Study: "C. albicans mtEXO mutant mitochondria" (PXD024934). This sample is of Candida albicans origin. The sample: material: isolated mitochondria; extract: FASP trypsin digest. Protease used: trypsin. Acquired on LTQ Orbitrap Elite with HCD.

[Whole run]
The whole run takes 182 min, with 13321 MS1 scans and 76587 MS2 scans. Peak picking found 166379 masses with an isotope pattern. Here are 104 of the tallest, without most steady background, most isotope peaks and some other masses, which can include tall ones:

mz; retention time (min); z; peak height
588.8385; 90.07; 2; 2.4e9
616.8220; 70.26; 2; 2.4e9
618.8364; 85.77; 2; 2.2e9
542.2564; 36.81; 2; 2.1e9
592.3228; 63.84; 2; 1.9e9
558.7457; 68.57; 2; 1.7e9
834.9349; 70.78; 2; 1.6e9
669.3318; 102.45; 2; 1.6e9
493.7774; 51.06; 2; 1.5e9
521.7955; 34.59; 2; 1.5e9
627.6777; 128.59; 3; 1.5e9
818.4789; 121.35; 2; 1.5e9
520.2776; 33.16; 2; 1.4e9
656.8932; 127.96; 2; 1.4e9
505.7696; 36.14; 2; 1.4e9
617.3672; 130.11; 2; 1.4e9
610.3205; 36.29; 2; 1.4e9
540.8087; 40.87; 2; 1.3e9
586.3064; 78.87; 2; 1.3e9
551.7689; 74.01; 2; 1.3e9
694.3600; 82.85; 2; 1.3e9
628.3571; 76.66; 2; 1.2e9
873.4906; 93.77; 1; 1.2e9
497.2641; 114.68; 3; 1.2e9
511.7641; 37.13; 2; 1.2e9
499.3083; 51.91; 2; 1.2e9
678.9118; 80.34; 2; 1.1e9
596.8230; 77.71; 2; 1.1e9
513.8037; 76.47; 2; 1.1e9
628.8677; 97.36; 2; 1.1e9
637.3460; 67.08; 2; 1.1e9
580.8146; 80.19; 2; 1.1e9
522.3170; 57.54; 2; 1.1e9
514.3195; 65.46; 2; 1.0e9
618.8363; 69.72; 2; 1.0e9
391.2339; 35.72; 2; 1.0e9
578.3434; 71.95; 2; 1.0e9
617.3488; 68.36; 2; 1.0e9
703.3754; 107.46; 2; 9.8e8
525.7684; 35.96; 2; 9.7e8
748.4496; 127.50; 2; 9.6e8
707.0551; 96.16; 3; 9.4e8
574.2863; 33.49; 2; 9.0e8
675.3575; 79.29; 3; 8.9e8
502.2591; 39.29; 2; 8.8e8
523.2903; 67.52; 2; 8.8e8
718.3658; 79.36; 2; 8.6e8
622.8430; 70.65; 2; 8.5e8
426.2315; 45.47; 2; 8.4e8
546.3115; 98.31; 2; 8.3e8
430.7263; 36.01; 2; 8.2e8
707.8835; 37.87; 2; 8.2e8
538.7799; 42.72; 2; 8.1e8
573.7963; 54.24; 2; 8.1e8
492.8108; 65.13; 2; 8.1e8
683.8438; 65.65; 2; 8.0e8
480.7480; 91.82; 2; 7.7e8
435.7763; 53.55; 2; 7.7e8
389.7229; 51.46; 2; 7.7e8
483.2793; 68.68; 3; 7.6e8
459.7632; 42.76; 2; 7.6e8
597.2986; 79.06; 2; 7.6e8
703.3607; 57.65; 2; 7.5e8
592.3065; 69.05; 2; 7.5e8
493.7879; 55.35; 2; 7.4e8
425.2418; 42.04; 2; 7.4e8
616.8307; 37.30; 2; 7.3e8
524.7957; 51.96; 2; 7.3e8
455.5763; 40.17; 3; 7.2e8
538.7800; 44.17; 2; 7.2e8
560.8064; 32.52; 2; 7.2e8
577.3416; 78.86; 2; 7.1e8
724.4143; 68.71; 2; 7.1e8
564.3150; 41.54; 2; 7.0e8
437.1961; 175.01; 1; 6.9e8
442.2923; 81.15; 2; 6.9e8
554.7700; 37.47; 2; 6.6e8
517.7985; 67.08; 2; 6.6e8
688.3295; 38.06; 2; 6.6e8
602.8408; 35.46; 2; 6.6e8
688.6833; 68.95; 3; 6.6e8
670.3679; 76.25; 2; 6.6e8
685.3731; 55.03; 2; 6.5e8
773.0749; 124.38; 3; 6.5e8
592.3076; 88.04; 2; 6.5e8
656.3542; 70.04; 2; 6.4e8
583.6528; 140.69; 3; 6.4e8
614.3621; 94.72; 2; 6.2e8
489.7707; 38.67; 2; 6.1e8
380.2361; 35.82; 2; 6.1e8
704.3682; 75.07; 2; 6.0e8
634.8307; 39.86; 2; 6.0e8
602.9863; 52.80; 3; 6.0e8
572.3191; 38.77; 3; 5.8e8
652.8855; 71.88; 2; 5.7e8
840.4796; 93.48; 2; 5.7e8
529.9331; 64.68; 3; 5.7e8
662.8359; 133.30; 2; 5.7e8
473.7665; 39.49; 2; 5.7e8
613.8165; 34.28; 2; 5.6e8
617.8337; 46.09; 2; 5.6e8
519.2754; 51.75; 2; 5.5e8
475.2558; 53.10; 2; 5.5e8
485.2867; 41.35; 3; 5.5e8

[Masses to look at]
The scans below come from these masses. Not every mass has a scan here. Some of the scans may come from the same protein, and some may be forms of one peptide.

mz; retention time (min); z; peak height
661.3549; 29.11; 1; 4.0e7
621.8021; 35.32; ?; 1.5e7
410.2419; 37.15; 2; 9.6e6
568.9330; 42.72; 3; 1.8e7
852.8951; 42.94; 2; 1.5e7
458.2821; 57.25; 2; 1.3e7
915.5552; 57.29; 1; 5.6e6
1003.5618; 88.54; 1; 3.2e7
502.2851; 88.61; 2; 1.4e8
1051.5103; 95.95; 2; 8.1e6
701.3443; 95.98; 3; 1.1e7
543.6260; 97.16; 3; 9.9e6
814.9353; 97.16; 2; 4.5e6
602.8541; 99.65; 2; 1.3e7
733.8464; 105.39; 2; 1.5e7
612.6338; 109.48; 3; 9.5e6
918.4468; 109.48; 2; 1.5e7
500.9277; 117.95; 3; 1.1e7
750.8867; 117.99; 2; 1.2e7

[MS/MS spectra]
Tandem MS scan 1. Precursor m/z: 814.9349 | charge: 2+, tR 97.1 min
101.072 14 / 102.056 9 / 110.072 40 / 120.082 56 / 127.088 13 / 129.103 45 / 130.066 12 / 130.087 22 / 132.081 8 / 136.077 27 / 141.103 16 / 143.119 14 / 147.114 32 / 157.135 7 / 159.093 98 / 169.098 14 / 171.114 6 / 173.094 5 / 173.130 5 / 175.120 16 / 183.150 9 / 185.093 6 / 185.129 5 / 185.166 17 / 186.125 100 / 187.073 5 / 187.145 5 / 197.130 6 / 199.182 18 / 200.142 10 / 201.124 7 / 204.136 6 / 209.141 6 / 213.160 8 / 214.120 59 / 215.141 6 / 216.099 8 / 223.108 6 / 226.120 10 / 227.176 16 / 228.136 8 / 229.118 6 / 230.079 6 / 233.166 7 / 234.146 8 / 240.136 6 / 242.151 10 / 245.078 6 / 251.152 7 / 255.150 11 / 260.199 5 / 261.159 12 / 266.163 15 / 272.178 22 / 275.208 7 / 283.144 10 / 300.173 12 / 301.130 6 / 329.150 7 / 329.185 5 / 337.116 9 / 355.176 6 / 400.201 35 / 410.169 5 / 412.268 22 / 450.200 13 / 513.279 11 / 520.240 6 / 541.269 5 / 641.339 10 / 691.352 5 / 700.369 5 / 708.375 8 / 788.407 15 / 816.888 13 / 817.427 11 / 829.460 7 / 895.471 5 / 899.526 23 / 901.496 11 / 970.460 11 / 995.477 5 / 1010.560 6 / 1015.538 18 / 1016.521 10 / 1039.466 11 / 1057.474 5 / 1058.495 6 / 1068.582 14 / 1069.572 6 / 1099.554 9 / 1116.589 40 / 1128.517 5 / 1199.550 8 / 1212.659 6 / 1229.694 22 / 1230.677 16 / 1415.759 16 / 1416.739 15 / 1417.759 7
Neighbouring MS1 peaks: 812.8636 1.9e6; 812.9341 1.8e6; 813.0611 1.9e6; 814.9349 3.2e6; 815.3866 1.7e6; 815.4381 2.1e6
Fragment annotation:
147.114	y1
275.208	y2
412.268	y3
641.339	y5
788.407	y6
901.496	y7
1015.538	y8
1116.589	y9
1415.759	y11
708.375	y11^2
214.120	b2
400.201	b3
513.279	b4
129.103	y1-H2O
130.087	y1-NH3
1099.554	y9-NH3
1212.659	y10-NH3
186.125	a2
187.145	internal LT-CO
197.130	internal LT-H2O
200.142	internal NL-CO
215.141	internal LT
216.099	internal TN
228.136	internal NL
230.079	internal ND
233.166	internal LF-CO
261.159	internal LF
266.163	internal HK
272.178	internal WL-CO
300.173	internal WL
329.185	internal LTN
110.072	imm(H)
120.082	imm(F)
159.093	imm(W)
Rank 1: NVWLTNLFNDHKK, secure, 99%
From: Dodecenoyl-CoA isomerase (ECI1, Q5A318)

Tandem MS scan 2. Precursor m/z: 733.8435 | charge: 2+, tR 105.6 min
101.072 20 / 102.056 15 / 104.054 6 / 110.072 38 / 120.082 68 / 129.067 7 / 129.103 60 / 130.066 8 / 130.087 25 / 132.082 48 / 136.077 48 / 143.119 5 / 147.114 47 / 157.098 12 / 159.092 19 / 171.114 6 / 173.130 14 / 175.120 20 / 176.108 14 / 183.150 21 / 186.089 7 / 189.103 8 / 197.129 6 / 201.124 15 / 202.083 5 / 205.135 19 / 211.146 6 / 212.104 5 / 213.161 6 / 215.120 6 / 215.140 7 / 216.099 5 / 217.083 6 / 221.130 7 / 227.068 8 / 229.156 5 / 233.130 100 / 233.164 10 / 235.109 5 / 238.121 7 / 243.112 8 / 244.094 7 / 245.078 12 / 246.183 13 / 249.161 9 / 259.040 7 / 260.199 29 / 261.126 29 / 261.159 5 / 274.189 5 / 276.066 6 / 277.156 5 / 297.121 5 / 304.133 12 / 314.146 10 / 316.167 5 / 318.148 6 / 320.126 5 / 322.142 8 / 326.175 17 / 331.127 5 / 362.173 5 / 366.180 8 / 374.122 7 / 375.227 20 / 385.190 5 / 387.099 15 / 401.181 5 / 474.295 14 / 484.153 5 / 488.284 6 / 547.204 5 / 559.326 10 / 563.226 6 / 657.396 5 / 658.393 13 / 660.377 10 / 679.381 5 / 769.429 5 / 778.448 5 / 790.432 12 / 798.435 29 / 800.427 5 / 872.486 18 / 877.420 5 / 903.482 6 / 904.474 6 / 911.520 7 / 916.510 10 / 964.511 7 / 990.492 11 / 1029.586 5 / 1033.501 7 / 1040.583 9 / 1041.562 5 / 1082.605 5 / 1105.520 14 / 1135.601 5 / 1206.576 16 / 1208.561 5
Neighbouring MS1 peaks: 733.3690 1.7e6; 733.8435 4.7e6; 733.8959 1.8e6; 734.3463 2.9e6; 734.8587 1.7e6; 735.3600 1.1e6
Fragment annotation:
175.120	y1
274.189	y2
679.381	y5
778.448	y6
964.511	y8
245.078	b2
374.122	b3
227.068	b2-H2O
102.056	a1
217.083	a2
136.077	imm(Y)
Rank 1: [Acetyl]-SDEEADVLYEVR, probable, 90%
From: Dodecenoyl-CoA isomerase (ECI1, Q5A318)

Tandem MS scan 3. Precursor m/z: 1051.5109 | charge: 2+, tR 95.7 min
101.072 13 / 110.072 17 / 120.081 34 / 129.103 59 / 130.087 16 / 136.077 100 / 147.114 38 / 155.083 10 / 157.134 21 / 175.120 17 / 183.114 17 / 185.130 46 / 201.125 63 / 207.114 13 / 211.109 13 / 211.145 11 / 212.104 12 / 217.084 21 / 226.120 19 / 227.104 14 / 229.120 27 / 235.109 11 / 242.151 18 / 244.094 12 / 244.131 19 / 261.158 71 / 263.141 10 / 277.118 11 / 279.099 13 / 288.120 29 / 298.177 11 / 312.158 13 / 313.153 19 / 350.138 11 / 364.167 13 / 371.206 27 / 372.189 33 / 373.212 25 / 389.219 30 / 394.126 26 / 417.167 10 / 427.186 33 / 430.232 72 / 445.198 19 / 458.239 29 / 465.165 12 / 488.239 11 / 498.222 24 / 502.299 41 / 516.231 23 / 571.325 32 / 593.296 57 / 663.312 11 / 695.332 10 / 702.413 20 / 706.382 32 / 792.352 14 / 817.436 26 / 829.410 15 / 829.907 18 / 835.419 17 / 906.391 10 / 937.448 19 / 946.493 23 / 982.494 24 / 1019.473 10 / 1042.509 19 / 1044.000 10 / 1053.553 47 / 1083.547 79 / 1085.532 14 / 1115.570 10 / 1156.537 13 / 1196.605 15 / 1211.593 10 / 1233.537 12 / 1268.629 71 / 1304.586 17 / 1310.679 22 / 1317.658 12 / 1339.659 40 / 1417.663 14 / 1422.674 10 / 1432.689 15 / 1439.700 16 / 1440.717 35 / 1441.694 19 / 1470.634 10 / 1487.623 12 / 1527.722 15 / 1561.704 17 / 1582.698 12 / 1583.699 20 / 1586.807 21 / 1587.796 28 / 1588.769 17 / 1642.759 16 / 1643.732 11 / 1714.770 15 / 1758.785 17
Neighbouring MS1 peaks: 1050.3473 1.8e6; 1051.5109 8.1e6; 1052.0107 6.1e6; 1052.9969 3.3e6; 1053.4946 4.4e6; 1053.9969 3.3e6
Fragment annotation:
147.114	y1
261.158	y2
389.219	y3
502.299	y4
702.413	y6
817.436	y7
946.493	y8
1083.547	y9
1196.605	y10
1310.679	y11
1439.700	y12
1586.807	y13
829.410	y14^2
937.448	y16^2
229.120	b2
445.198	b4
516.231	b5
663.312	b6
792.352	b7
906.391	b8
1019.473	b9
1156.537	b10
1487.623	b13
129.103	y1-H2O
130.087	y1-NH3
244.131	y2-NH3
371.206	y3-H2O
372.189	y3-NH3
1422.674	y12-NH3
211.109	b2-H2O
312.158	b3-H2O
427.186	b4-H2O
498.222	b5-H2O
1470.634	b13-NH3
1582.698	b14-H2O
1583.699	b14-NH3
201.125	a2
488.239	a5
1042.509	prec-H2O^2
288.120	internal TDA
101.072	imm(Q)
110.072	imm(H)
120.081	imm(F)
829.907	y14^2 M+1
Rank 1: EVTDAFENLHEDSILQNK, secure, 99%
From: Dodecenoyl-CoA isomerase (ECI1, Q5A318)

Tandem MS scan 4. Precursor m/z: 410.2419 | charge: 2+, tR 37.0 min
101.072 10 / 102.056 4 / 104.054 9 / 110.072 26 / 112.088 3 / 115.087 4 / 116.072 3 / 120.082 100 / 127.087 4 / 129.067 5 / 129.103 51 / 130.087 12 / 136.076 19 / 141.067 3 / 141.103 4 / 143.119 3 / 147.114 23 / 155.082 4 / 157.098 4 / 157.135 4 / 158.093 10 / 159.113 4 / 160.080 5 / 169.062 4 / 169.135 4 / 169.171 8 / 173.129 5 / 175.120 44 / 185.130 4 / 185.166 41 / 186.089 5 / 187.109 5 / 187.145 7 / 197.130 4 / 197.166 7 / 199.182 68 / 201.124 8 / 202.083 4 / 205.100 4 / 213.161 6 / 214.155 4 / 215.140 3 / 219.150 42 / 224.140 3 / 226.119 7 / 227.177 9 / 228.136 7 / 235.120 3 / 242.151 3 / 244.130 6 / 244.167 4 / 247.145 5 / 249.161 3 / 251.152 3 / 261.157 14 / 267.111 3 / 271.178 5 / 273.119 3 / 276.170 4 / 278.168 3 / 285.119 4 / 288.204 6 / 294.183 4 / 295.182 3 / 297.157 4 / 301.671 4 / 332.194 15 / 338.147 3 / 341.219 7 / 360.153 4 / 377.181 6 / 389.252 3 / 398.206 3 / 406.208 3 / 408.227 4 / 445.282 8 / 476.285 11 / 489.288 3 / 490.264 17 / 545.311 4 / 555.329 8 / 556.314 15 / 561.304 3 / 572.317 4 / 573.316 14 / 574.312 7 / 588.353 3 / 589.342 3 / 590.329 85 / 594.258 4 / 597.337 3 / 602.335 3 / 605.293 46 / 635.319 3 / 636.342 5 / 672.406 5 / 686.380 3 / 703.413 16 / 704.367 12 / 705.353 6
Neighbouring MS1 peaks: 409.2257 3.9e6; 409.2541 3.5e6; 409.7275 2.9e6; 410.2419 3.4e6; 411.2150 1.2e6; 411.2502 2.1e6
Fragment annotation:
147.114	y1
261.157	y2
332.194	y3
445.282	y4
672.406	y6
247.145	b2
129.103	y1-H2O
130.087	y1-NH3
244.130	y2-NH3
556.314	y5-NH3
219.150	a2
341.219	internal VQL
101.072	imm(Q)
120.082	imm(F)
Rank 1: FVQLANK, secure, 99%
From: Dodecenoyl-CoA isomerase (ECI1, Q5A318)

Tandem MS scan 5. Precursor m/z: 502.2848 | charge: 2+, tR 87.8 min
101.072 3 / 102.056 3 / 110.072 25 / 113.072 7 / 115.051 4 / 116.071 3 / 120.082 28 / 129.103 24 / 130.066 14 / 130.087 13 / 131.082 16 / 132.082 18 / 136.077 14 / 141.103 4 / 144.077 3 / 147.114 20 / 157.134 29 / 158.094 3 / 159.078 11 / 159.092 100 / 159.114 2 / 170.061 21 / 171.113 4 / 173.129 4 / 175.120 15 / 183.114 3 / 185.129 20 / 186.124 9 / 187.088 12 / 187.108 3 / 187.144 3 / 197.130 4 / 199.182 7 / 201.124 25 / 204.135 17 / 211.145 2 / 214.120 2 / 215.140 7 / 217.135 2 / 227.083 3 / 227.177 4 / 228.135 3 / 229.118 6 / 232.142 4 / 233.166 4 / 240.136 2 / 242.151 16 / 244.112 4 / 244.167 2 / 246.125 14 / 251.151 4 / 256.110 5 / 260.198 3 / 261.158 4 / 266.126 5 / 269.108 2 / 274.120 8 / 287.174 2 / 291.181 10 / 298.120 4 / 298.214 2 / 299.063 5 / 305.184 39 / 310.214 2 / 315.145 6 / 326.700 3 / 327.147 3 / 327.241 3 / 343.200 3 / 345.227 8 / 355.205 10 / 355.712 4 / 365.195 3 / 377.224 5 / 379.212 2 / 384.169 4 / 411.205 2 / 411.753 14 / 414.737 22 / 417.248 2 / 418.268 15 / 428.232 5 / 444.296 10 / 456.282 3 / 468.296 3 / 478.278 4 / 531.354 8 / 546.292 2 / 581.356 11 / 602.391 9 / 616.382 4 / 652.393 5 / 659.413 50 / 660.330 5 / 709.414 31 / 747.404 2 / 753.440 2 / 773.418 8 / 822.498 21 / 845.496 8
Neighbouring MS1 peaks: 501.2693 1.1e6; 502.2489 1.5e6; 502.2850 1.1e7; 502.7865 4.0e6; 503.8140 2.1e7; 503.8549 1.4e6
Fragment annotation:
147.114	y1
204.135	y2
305.184	y3
418.268	y4
531.354	y5
602.391	y6
659.413	y7
845.496	y8
159.078	b2
129.103	y1-H2O
130.087	y1-NH3
186.124	y2-H2O
187.108	y2-NH3
287.174	y3-H2O
414.737	y8-NH3^2
327.147	b3-H2O
384.169	b4-H2O
131.082	a2
242.151	internal GAL
298.214	internal ALI
315.145	internal WGA
428.232	internal WGAL
159.092	imm(W)
Rank 1: ASWGALITGK, probable, 90%
From: Hexose transporter (HGT6, Q5AD47)

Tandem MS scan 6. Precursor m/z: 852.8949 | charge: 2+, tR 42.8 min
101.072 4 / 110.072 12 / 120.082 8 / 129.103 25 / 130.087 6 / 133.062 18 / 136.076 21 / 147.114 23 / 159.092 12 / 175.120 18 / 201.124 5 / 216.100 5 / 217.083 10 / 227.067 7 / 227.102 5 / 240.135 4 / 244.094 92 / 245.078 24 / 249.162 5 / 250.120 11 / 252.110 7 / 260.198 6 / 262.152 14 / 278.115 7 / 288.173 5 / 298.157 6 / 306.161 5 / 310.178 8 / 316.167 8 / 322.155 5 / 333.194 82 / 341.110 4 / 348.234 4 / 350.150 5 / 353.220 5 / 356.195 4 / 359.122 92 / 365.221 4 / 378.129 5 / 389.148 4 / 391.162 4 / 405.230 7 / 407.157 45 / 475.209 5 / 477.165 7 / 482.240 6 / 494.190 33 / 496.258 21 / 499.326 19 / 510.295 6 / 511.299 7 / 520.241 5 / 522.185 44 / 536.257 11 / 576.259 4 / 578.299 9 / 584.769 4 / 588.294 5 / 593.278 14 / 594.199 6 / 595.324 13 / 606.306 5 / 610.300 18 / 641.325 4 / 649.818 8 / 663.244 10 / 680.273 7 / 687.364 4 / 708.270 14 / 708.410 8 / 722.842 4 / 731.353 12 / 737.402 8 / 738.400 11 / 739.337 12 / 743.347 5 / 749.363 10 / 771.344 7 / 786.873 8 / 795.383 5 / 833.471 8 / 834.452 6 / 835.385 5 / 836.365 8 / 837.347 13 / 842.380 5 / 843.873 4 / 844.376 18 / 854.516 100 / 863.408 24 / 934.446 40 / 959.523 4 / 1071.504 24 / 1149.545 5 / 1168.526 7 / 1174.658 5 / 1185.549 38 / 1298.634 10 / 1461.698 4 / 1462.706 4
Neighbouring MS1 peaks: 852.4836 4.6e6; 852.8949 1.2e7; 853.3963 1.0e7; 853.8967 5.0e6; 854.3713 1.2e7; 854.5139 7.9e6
Fragment annotation:
175.120	y1
306.161	y2
405.230	y3
749.363	y6
863.408	y7
934.446	y8
1071.504	y9
536.257	y9^2
1185.549	y10
593.278	y10^2
1298.634	y11
649.818	y11^2
1461.698	y12
731.353	y12^2
795.383	y13^2
244.094	b2
407.157	b3
520.241	b4
771.344	b6
842.380	b7
1168.526	y10-NH3
584.769	y10-NH3^2
722.842	y12-NH3^2
786.873	y13-NH3^2
227.067	b2-NH3
389.148	b3-H2O
216.100	a2
743.347	a6
844.376	prec-NH3^2
101.072	imm(Q)
110.072	imm(H)
136.076	imm(Y)
1462.706	y12 M+1
Rank 1: DQYINHANSQEVMR, secure, 99%
From: Dodecenoyl-CoA isomerase (ECI1, Q5A318)

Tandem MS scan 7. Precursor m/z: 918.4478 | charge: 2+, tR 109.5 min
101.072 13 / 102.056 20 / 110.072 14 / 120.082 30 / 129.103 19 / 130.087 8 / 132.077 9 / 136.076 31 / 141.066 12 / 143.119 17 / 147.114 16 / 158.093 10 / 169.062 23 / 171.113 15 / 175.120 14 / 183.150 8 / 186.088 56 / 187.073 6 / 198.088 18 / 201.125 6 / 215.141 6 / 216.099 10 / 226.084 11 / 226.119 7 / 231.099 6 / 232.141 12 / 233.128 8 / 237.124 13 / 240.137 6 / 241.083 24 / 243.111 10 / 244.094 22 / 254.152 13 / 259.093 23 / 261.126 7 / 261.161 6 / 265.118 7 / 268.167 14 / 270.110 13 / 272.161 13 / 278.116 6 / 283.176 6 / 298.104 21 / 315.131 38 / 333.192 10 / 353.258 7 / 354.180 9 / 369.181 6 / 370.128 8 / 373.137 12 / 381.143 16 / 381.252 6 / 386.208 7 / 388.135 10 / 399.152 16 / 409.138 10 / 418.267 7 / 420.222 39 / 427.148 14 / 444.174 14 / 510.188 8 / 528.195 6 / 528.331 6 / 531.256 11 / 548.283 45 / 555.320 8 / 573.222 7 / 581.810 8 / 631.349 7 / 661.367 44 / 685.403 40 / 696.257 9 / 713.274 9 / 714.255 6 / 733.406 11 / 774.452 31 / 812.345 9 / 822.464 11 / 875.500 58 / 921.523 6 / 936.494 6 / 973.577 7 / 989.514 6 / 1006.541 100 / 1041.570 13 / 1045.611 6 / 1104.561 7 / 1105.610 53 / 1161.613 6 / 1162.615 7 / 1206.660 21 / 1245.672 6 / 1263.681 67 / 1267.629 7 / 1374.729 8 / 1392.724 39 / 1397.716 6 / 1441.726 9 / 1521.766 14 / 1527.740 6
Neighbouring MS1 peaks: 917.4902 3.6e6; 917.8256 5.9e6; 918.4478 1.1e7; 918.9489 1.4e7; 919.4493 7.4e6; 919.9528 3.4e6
Fragment annotation:
175.120	y1
232.141	y2
333.192	y3
420.222	y4
548.283	y5
661.367	y6
774.452	y7
875.500	y8
1006.541	y9
1105.610	y10
1206.660	y11
1263.681	y12
1392.724	y13
1521.766	y14
186.088	b2
315.131	b3
444.174	b4
573.222	b5
531.256	y5-NH3
989.514	y9-NH3
1245.672	y12-H2O
169.062	b2-NH3
298.104	b3-NH3
427.148	b4-NH3
713.274	b7-H2O
714.255	b7-NH3
812.345	b8-H2O
158.093	a2
187.073	internal EG
198.088	internal QS-H2O
201.125	internal TV
215.141	internal TL
216.099	internal QS
226.084	internal NE-H2O
231.099	internal EE-CO
241.083	internal EE-H2O
244.094	internal NE
259.093	internal EE
370.128	internal EEE-H2O
373.137	internal NEE
388.135	internal EEE
101.072	imm(Q)
102.056	imm(E)
Rank 1: ANEEEGTVMTLIQSTGR, secure, 99%
From: Dodecenoyl-CoA isomerase (ECI1, Q5A318)

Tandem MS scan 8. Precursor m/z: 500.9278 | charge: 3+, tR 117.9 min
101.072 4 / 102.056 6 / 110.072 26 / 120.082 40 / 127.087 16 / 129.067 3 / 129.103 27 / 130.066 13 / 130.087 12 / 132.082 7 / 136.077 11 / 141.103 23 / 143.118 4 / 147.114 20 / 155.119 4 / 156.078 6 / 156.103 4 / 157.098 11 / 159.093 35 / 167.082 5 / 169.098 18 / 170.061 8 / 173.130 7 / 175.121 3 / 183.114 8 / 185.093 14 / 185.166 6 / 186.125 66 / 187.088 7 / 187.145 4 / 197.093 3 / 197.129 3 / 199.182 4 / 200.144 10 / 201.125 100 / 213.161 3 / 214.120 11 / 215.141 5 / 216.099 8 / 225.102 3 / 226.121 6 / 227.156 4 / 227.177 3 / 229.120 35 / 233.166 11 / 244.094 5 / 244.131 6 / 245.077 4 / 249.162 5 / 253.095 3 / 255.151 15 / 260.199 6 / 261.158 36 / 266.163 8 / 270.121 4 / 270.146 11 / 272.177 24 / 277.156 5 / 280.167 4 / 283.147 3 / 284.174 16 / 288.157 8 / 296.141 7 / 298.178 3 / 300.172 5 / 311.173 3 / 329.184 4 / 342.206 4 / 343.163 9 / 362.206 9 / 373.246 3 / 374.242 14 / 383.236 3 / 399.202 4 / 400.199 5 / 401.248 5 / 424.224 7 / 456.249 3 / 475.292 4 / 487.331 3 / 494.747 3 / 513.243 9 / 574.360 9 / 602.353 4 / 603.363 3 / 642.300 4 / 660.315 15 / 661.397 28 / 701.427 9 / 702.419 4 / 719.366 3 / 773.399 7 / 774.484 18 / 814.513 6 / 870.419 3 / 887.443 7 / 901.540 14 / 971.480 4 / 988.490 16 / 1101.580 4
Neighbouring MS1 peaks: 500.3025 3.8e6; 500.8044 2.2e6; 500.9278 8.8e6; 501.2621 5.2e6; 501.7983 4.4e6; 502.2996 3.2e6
Compared with scan 1, the neutral mass is about 128.09 Da lighter. Recurring here: that scan's b2, b3 and y1. Shifted by that mass: that scan's y3 to 284.174 (y2 here), y5 to 513.243 (y4 here), y6 to 660.315 (y5 here), y7 to 773.399 (y6 here), y8 to 887.443 (y7 here).
Fragment annotation:
147.114	y1
284.174	y2
399.202	y3
513.243	y4
660.315	y5
773.399	y6
887.443	y7
988.490	y8
494.747	y8^2
1101.580	y9
214.120	b2
400.199	b3
129.103	y1-H2O
130.087	y1-NH3
266.163	y2-H2O
642.300	y5-H2O
870.419	y7-NH3
197.093	b2-NH3
186.125	a2
311.173	internal LTN-H2O
329.184	internal LTN
110.072	imm(H)
120.082	imm(F)
159.093	imm(W)
Rank 1: NVWLTNLFNDHK, secure, 99%
From: Dodecenoyl-CoA isomerase (ECI1, Q5A318)
Likely also present: DLLSSIINK [z=2] - b2 229.120, y2 261.158, b3 342.206, y3 374.242, y4 487.331, y5 574.360

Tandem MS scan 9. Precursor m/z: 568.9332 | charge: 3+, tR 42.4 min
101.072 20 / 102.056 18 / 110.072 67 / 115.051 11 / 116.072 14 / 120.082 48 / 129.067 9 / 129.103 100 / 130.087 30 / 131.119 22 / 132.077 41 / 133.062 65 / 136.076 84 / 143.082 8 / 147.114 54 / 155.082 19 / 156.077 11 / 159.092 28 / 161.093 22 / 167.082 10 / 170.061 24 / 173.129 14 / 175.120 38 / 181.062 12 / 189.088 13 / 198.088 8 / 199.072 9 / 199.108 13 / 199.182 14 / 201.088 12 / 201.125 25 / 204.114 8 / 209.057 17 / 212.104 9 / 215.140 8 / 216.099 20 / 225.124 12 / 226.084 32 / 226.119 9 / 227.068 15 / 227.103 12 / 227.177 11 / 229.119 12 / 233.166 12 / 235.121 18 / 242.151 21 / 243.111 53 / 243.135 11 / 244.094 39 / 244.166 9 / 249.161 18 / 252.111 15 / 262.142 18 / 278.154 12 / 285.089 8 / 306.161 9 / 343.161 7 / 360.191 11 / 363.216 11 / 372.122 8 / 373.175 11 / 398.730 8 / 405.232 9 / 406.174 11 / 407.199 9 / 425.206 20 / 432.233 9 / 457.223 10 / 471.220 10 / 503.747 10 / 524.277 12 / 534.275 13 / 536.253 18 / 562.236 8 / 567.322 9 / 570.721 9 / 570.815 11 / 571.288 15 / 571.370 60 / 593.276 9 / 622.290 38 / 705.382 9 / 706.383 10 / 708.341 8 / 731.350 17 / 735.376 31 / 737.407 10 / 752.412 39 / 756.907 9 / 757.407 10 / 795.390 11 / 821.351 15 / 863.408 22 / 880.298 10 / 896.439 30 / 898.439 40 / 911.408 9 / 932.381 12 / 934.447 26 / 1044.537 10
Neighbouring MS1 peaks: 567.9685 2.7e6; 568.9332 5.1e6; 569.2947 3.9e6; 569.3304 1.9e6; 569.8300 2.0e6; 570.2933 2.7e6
The same neutral mass as scan 6, at another charge and at about the same time. Shared peaks include scan 6's y2, y3, y7, y8, y9^2, y10^2, y12^2 and y13^2.
Fragment annotation:
175.120	y1
306.161	y2
405.232	y3
534.275	y4
863.408	y7
934.447	y8
536.253	y9^2
593.276	y10^2
731.350	y12^2
795.390	y13^2
244.094	b2
226.084	b2-H2O
227.068	b2-NH3
216.099	a2
101.072	imm(Q)
102.056	imm(E)
110.072	imm(H)
136.076	imm(Y)
Rank 1: DQYINHANSQEVMR, secure, 99%
From: Dodecenoyl-CoA isomerase (ECI1, Q5A318)

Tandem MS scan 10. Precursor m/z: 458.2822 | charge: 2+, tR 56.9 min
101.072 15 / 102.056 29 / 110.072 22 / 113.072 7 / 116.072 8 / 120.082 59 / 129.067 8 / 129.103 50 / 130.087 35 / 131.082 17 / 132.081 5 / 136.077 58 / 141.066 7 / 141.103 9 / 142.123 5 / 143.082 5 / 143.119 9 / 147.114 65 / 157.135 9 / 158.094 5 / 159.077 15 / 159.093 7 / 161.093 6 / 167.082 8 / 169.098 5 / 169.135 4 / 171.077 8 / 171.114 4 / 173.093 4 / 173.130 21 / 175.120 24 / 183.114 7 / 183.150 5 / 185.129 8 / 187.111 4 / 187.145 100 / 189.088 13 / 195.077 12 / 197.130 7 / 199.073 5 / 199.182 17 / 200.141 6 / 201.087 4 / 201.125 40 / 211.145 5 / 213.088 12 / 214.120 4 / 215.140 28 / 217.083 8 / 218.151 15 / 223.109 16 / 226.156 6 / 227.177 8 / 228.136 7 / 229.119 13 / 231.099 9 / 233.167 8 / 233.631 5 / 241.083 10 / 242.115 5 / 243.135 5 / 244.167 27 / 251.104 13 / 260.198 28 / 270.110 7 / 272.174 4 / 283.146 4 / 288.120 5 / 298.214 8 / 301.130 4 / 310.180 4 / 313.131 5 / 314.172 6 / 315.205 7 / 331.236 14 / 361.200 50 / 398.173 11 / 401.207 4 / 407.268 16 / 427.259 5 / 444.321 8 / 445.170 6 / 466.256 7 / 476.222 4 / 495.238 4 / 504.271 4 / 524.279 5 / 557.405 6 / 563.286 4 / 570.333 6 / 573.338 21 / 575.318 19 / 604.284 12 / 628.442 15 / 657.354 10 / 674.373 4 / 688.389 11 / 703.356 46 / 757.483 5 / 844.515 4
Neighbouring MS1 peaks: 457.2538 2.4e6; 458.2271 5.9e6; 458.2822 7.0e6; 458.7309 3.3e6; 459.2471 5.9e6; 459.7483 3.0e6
Fragment annotation:
147.114	y1
218.151	y2
331.236	y3
444.321	y4
557.405	y5
628.442	y6
757.483	y7
844.515	y8
159.077	b2
288.120	b3
129.103	y1-H2O
130.087	y1-NH3
200.141	y2-H2O
201.125	y2-NH3
141.066	b2-H2O
270.110	b3-H2O
131.082	a2
102.056	imm(E)
Rank 1: ASEALLLAK, secure, 99%
From: Dodecenoyl-CoA isomerase (ECI1, Q5A318)

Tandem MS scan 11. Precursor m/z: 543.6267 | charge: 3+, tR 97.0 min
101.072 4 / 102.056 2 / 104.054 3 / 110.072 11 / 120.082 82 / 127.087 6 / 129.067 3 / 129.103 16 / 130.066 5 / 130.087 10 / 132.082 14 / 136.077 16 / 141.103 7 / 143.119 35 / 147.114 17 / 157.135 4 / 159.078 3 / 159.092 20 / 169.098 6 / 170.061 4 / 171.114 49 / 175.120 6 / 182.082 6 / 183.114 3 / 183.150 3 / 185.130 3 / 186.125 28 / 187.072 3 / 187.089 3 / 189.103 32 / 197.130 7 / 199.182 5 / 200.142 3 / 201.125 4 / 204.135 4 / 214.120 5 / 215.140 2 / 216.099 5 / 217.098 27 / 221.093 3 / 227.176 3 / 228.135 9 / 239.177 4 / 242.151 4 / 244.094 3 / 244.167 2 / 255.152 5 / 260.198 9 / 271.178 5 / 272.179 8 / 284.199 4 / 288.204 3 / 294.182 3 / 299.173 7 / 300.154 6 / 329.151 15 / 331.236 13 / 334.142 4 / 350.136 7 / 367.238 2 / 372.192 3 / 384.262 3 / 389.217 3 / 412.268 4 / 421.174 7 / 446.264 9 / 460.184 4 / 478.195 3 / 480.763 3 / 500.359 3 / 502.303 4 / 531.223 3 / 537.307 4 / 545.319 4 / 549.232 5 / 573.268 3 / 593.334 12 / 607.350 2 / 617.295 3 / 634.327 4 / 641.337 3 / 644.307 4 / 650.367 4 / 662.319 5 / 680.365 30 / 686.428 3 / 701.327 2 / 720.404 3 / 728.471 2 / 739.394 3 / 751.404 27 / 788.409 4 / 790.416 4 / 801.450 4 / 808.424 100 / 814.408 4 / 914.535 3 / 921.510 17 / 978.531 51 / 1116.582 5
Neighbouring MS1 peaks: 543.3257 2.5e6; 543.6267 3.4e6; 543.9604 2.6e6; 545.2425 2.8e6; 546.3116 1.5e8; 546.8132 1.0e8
Same neutral mass as scan 1, in a different charge state and at about the same time. Shared peaks include scan 1's b2, y1, y3, y5, y6 and y9.
Fragment annotation:
147.114	y1
412.268	y3
641.337	y5
788.409	y6
1116.582	y9
214.120	b2
129.103	y1-H2O
130.087	y1-NH3
186.125	a2
110.072	imm(H)
120.082	imm(F)
159.092	imm(W)
Rank 1: NVWLTNLFNDHKK, probable, 95%
From: Dodecenoyl-CoA isomerase (ECI1, Q5A318)

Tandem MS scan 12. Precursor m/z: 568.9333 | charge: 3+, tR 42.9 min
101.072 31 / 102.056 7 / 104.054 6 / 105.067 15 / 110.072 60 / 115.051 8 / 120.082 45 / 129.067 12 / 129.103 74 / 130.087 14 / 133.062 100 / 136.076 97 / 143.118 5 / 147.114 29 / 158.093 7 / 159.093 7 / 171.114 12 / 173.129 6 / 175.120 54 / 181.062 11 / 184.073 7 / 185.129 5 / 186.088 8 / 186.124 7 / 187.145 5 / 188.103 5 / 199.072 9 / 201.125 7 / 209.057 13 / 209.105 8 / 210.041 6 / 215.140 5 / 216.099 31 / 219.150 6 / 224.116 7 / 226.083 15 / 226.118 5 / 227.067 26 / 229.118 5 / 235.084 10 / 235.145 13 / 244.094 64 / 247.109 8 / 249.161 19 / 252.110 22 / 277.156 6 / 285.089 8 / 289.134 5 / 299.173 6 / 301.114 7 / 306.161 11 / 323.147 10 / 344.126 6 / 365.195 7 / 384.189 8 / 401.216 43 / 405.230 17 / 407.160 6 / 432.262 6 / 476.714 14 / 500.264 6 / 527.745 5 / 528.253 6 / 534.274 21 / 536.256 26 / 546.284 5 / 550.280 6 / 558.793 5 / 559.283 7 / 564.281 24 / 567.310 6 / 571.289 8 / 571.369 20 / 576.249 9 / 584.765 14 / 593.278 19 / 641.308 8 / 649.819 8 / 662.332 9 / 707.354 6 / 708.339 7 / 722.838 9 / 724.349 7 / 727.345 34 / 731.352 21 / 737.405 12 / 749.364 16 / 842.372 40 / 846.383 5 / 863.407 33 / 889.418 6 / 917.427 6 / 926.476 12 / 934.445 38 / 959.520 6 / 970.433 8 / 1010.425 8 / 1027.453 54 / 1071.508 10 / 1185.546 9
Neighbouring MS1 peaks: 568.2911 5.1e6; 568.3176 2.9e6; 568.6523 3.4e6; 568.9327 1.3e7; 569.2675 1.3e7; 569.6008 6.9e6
The same precursor as scan 9. Recurring here: that scan's y2, y3, y4, y7, y8, y9^2, y10^2 and y12^2.
Fragment annotation:
175.120	y1
306.161	y2
405.230	y3
534.274	y4
662.332	y5
749.364	y6
863.407	y7
934.445	y8
1071.508	y9
536.256	y9^2
1185.546	y10
593.278	y10^2
649.819	y11^2
731.352	y12^2
244.094	b2
407.160	b3
158.093	y1-NH3
289.134	y2-NH3
846.383	y7-NH3
917.427	y8-NH3
527.745	y9-NH3^2
584.765	y10-NH3^2
641.308	y11-NH3^2
722.838	y12-NH3^2
226.083	b2-H2O
227.067	b2-NH3
216.099	a2
186.088	internal AN
201.125	internal EV-CO
209.105	internal HA
224.116	internal NH-CO
229.118	internal EV
249.161	internal YI-CO
252.110	internal NH
277.156	internal YI
323.147	internal NHA
365.195	internal INH
101.072	imm(Q)
102.056	imm(E)
104.054	imm(M)
110.072	imm(H)
136.076	imm(Y)
Rank 1: DQYINHANSQEVMR, secure, 99%
From: Dodecenoyl-CoA isomerase (ECI1, Q5A318)

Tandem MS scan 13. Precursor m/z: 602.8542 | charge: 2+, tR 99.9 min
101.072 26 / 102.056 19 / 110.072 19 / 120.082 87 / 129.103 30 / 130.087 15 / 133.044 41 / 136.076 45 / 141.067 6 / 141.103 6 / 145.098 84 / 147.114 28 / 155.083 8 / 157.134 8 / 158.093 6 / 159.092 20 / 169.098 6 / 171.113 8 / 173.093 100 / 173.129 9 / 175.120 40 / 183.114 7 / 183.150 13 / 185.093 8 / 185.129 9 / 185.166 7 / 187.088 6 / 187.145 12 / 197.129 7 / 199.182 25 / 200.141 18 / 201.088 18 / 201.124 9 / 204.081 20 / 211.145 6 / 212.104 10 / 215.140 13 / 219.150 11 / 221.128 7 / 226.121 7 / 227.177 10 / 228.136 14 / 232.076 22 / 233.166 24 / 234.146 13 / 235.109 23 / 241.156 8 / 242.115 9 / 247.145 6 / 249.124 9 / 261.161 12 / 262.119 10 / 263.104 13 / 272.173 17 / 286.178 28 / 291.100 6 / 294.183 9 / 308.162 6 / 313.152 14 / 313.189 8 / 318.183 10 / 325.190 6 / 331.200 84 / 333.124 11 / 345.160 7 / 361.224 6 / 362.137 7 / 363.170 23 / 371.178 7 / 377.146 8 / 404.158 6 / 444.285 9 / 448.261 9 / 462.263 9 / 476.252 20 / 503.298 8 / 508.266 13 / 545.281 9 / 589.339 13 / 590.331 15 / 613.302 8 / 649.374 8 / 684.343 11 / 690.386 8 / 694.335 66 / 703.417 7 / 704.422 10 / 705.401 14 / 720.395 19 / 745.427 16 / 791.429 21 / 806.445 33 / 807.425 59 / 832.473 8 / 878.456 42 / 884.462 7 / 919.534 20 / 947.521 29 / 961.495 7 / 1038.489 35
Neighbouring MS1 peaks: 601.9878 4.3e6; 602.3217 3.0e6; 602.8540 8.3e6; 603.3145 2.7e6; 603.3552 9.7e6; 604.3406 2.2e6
Fragment annotation:
147.114	y1
234.146	y2
331.200	y3
444.285	y4
705.401	y6
806.445	y7
919.534	y8
173.093	b2
286.178	b3
129.103	y1-H2O
130.087	y1-NH3
313.189	y3-H2O
155.083	b2-H2O
145.098	a2
325.190	internal NIP
345.160	internal TFN-H2O
363.170	internal TFN
476.252	internal ITFN
120.082	imm(F)
Rank 1: TAIITFNIPSK, secure, 99%
From: Dodecenoyl-CoA isomerase (ECI1, Q5A318)

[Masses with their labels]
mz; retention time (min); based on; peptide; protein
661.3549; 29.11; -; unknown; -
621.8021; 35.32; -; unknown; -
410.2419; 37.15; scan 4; FVQLANK; ECI1
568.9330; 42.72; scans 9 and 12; DQYINHANSQEVMR; ECI1
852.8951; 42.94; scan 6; DQYINHANSQEVMR; ECI1
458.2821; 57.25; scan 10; ASEALLLAK; ECI1
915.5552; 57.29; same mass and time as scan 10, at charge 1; ASEALLLAK; ECI1
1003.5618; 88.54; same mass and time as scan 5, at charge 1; ASWGALITGK; HGT6
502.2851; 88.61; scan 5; ASWGALITGK; HGT6
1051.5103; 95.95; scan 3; EVTDAFENLHEDSILQNK; ECI1
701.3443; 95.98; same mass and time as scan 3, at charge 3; EVTDAFENLHEDSILQNK; ECI1
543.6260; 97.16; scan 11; NVWLTNLFNDHKK; ECI1
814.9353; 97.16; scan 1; NVWLTNLFNDHKK; ECI1
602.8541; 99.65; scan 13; TAIITFNIPSK; ECI1
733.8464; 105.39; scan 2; [Acetyl]-SDEEADVLYEVR; ECI1
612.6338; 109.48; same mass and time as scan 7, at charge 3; ANEEEGTVMTLIQSTGR; ECI1
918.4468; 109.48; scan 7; ANEEEGTVMTLIQSTGR; ECI1
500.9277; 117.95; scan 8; NVWLTNLFNDHK; ECI1
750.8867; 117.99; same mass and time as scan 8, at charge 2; NVWLTNLFNDHK; ECI1

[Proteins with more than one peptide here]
- Scans 1, 2, 3, 4, 6, 7, 8, 9, 10, 11, 12 and 13: 9 peptides of Dodecenoyl-CoA isomerase (ECI1, Q5A318). These scans cover residues 31-42, 45-55, 74-90, 125-137, 199-207, 241-258, 266-279 and 293-299 of its 305 residues.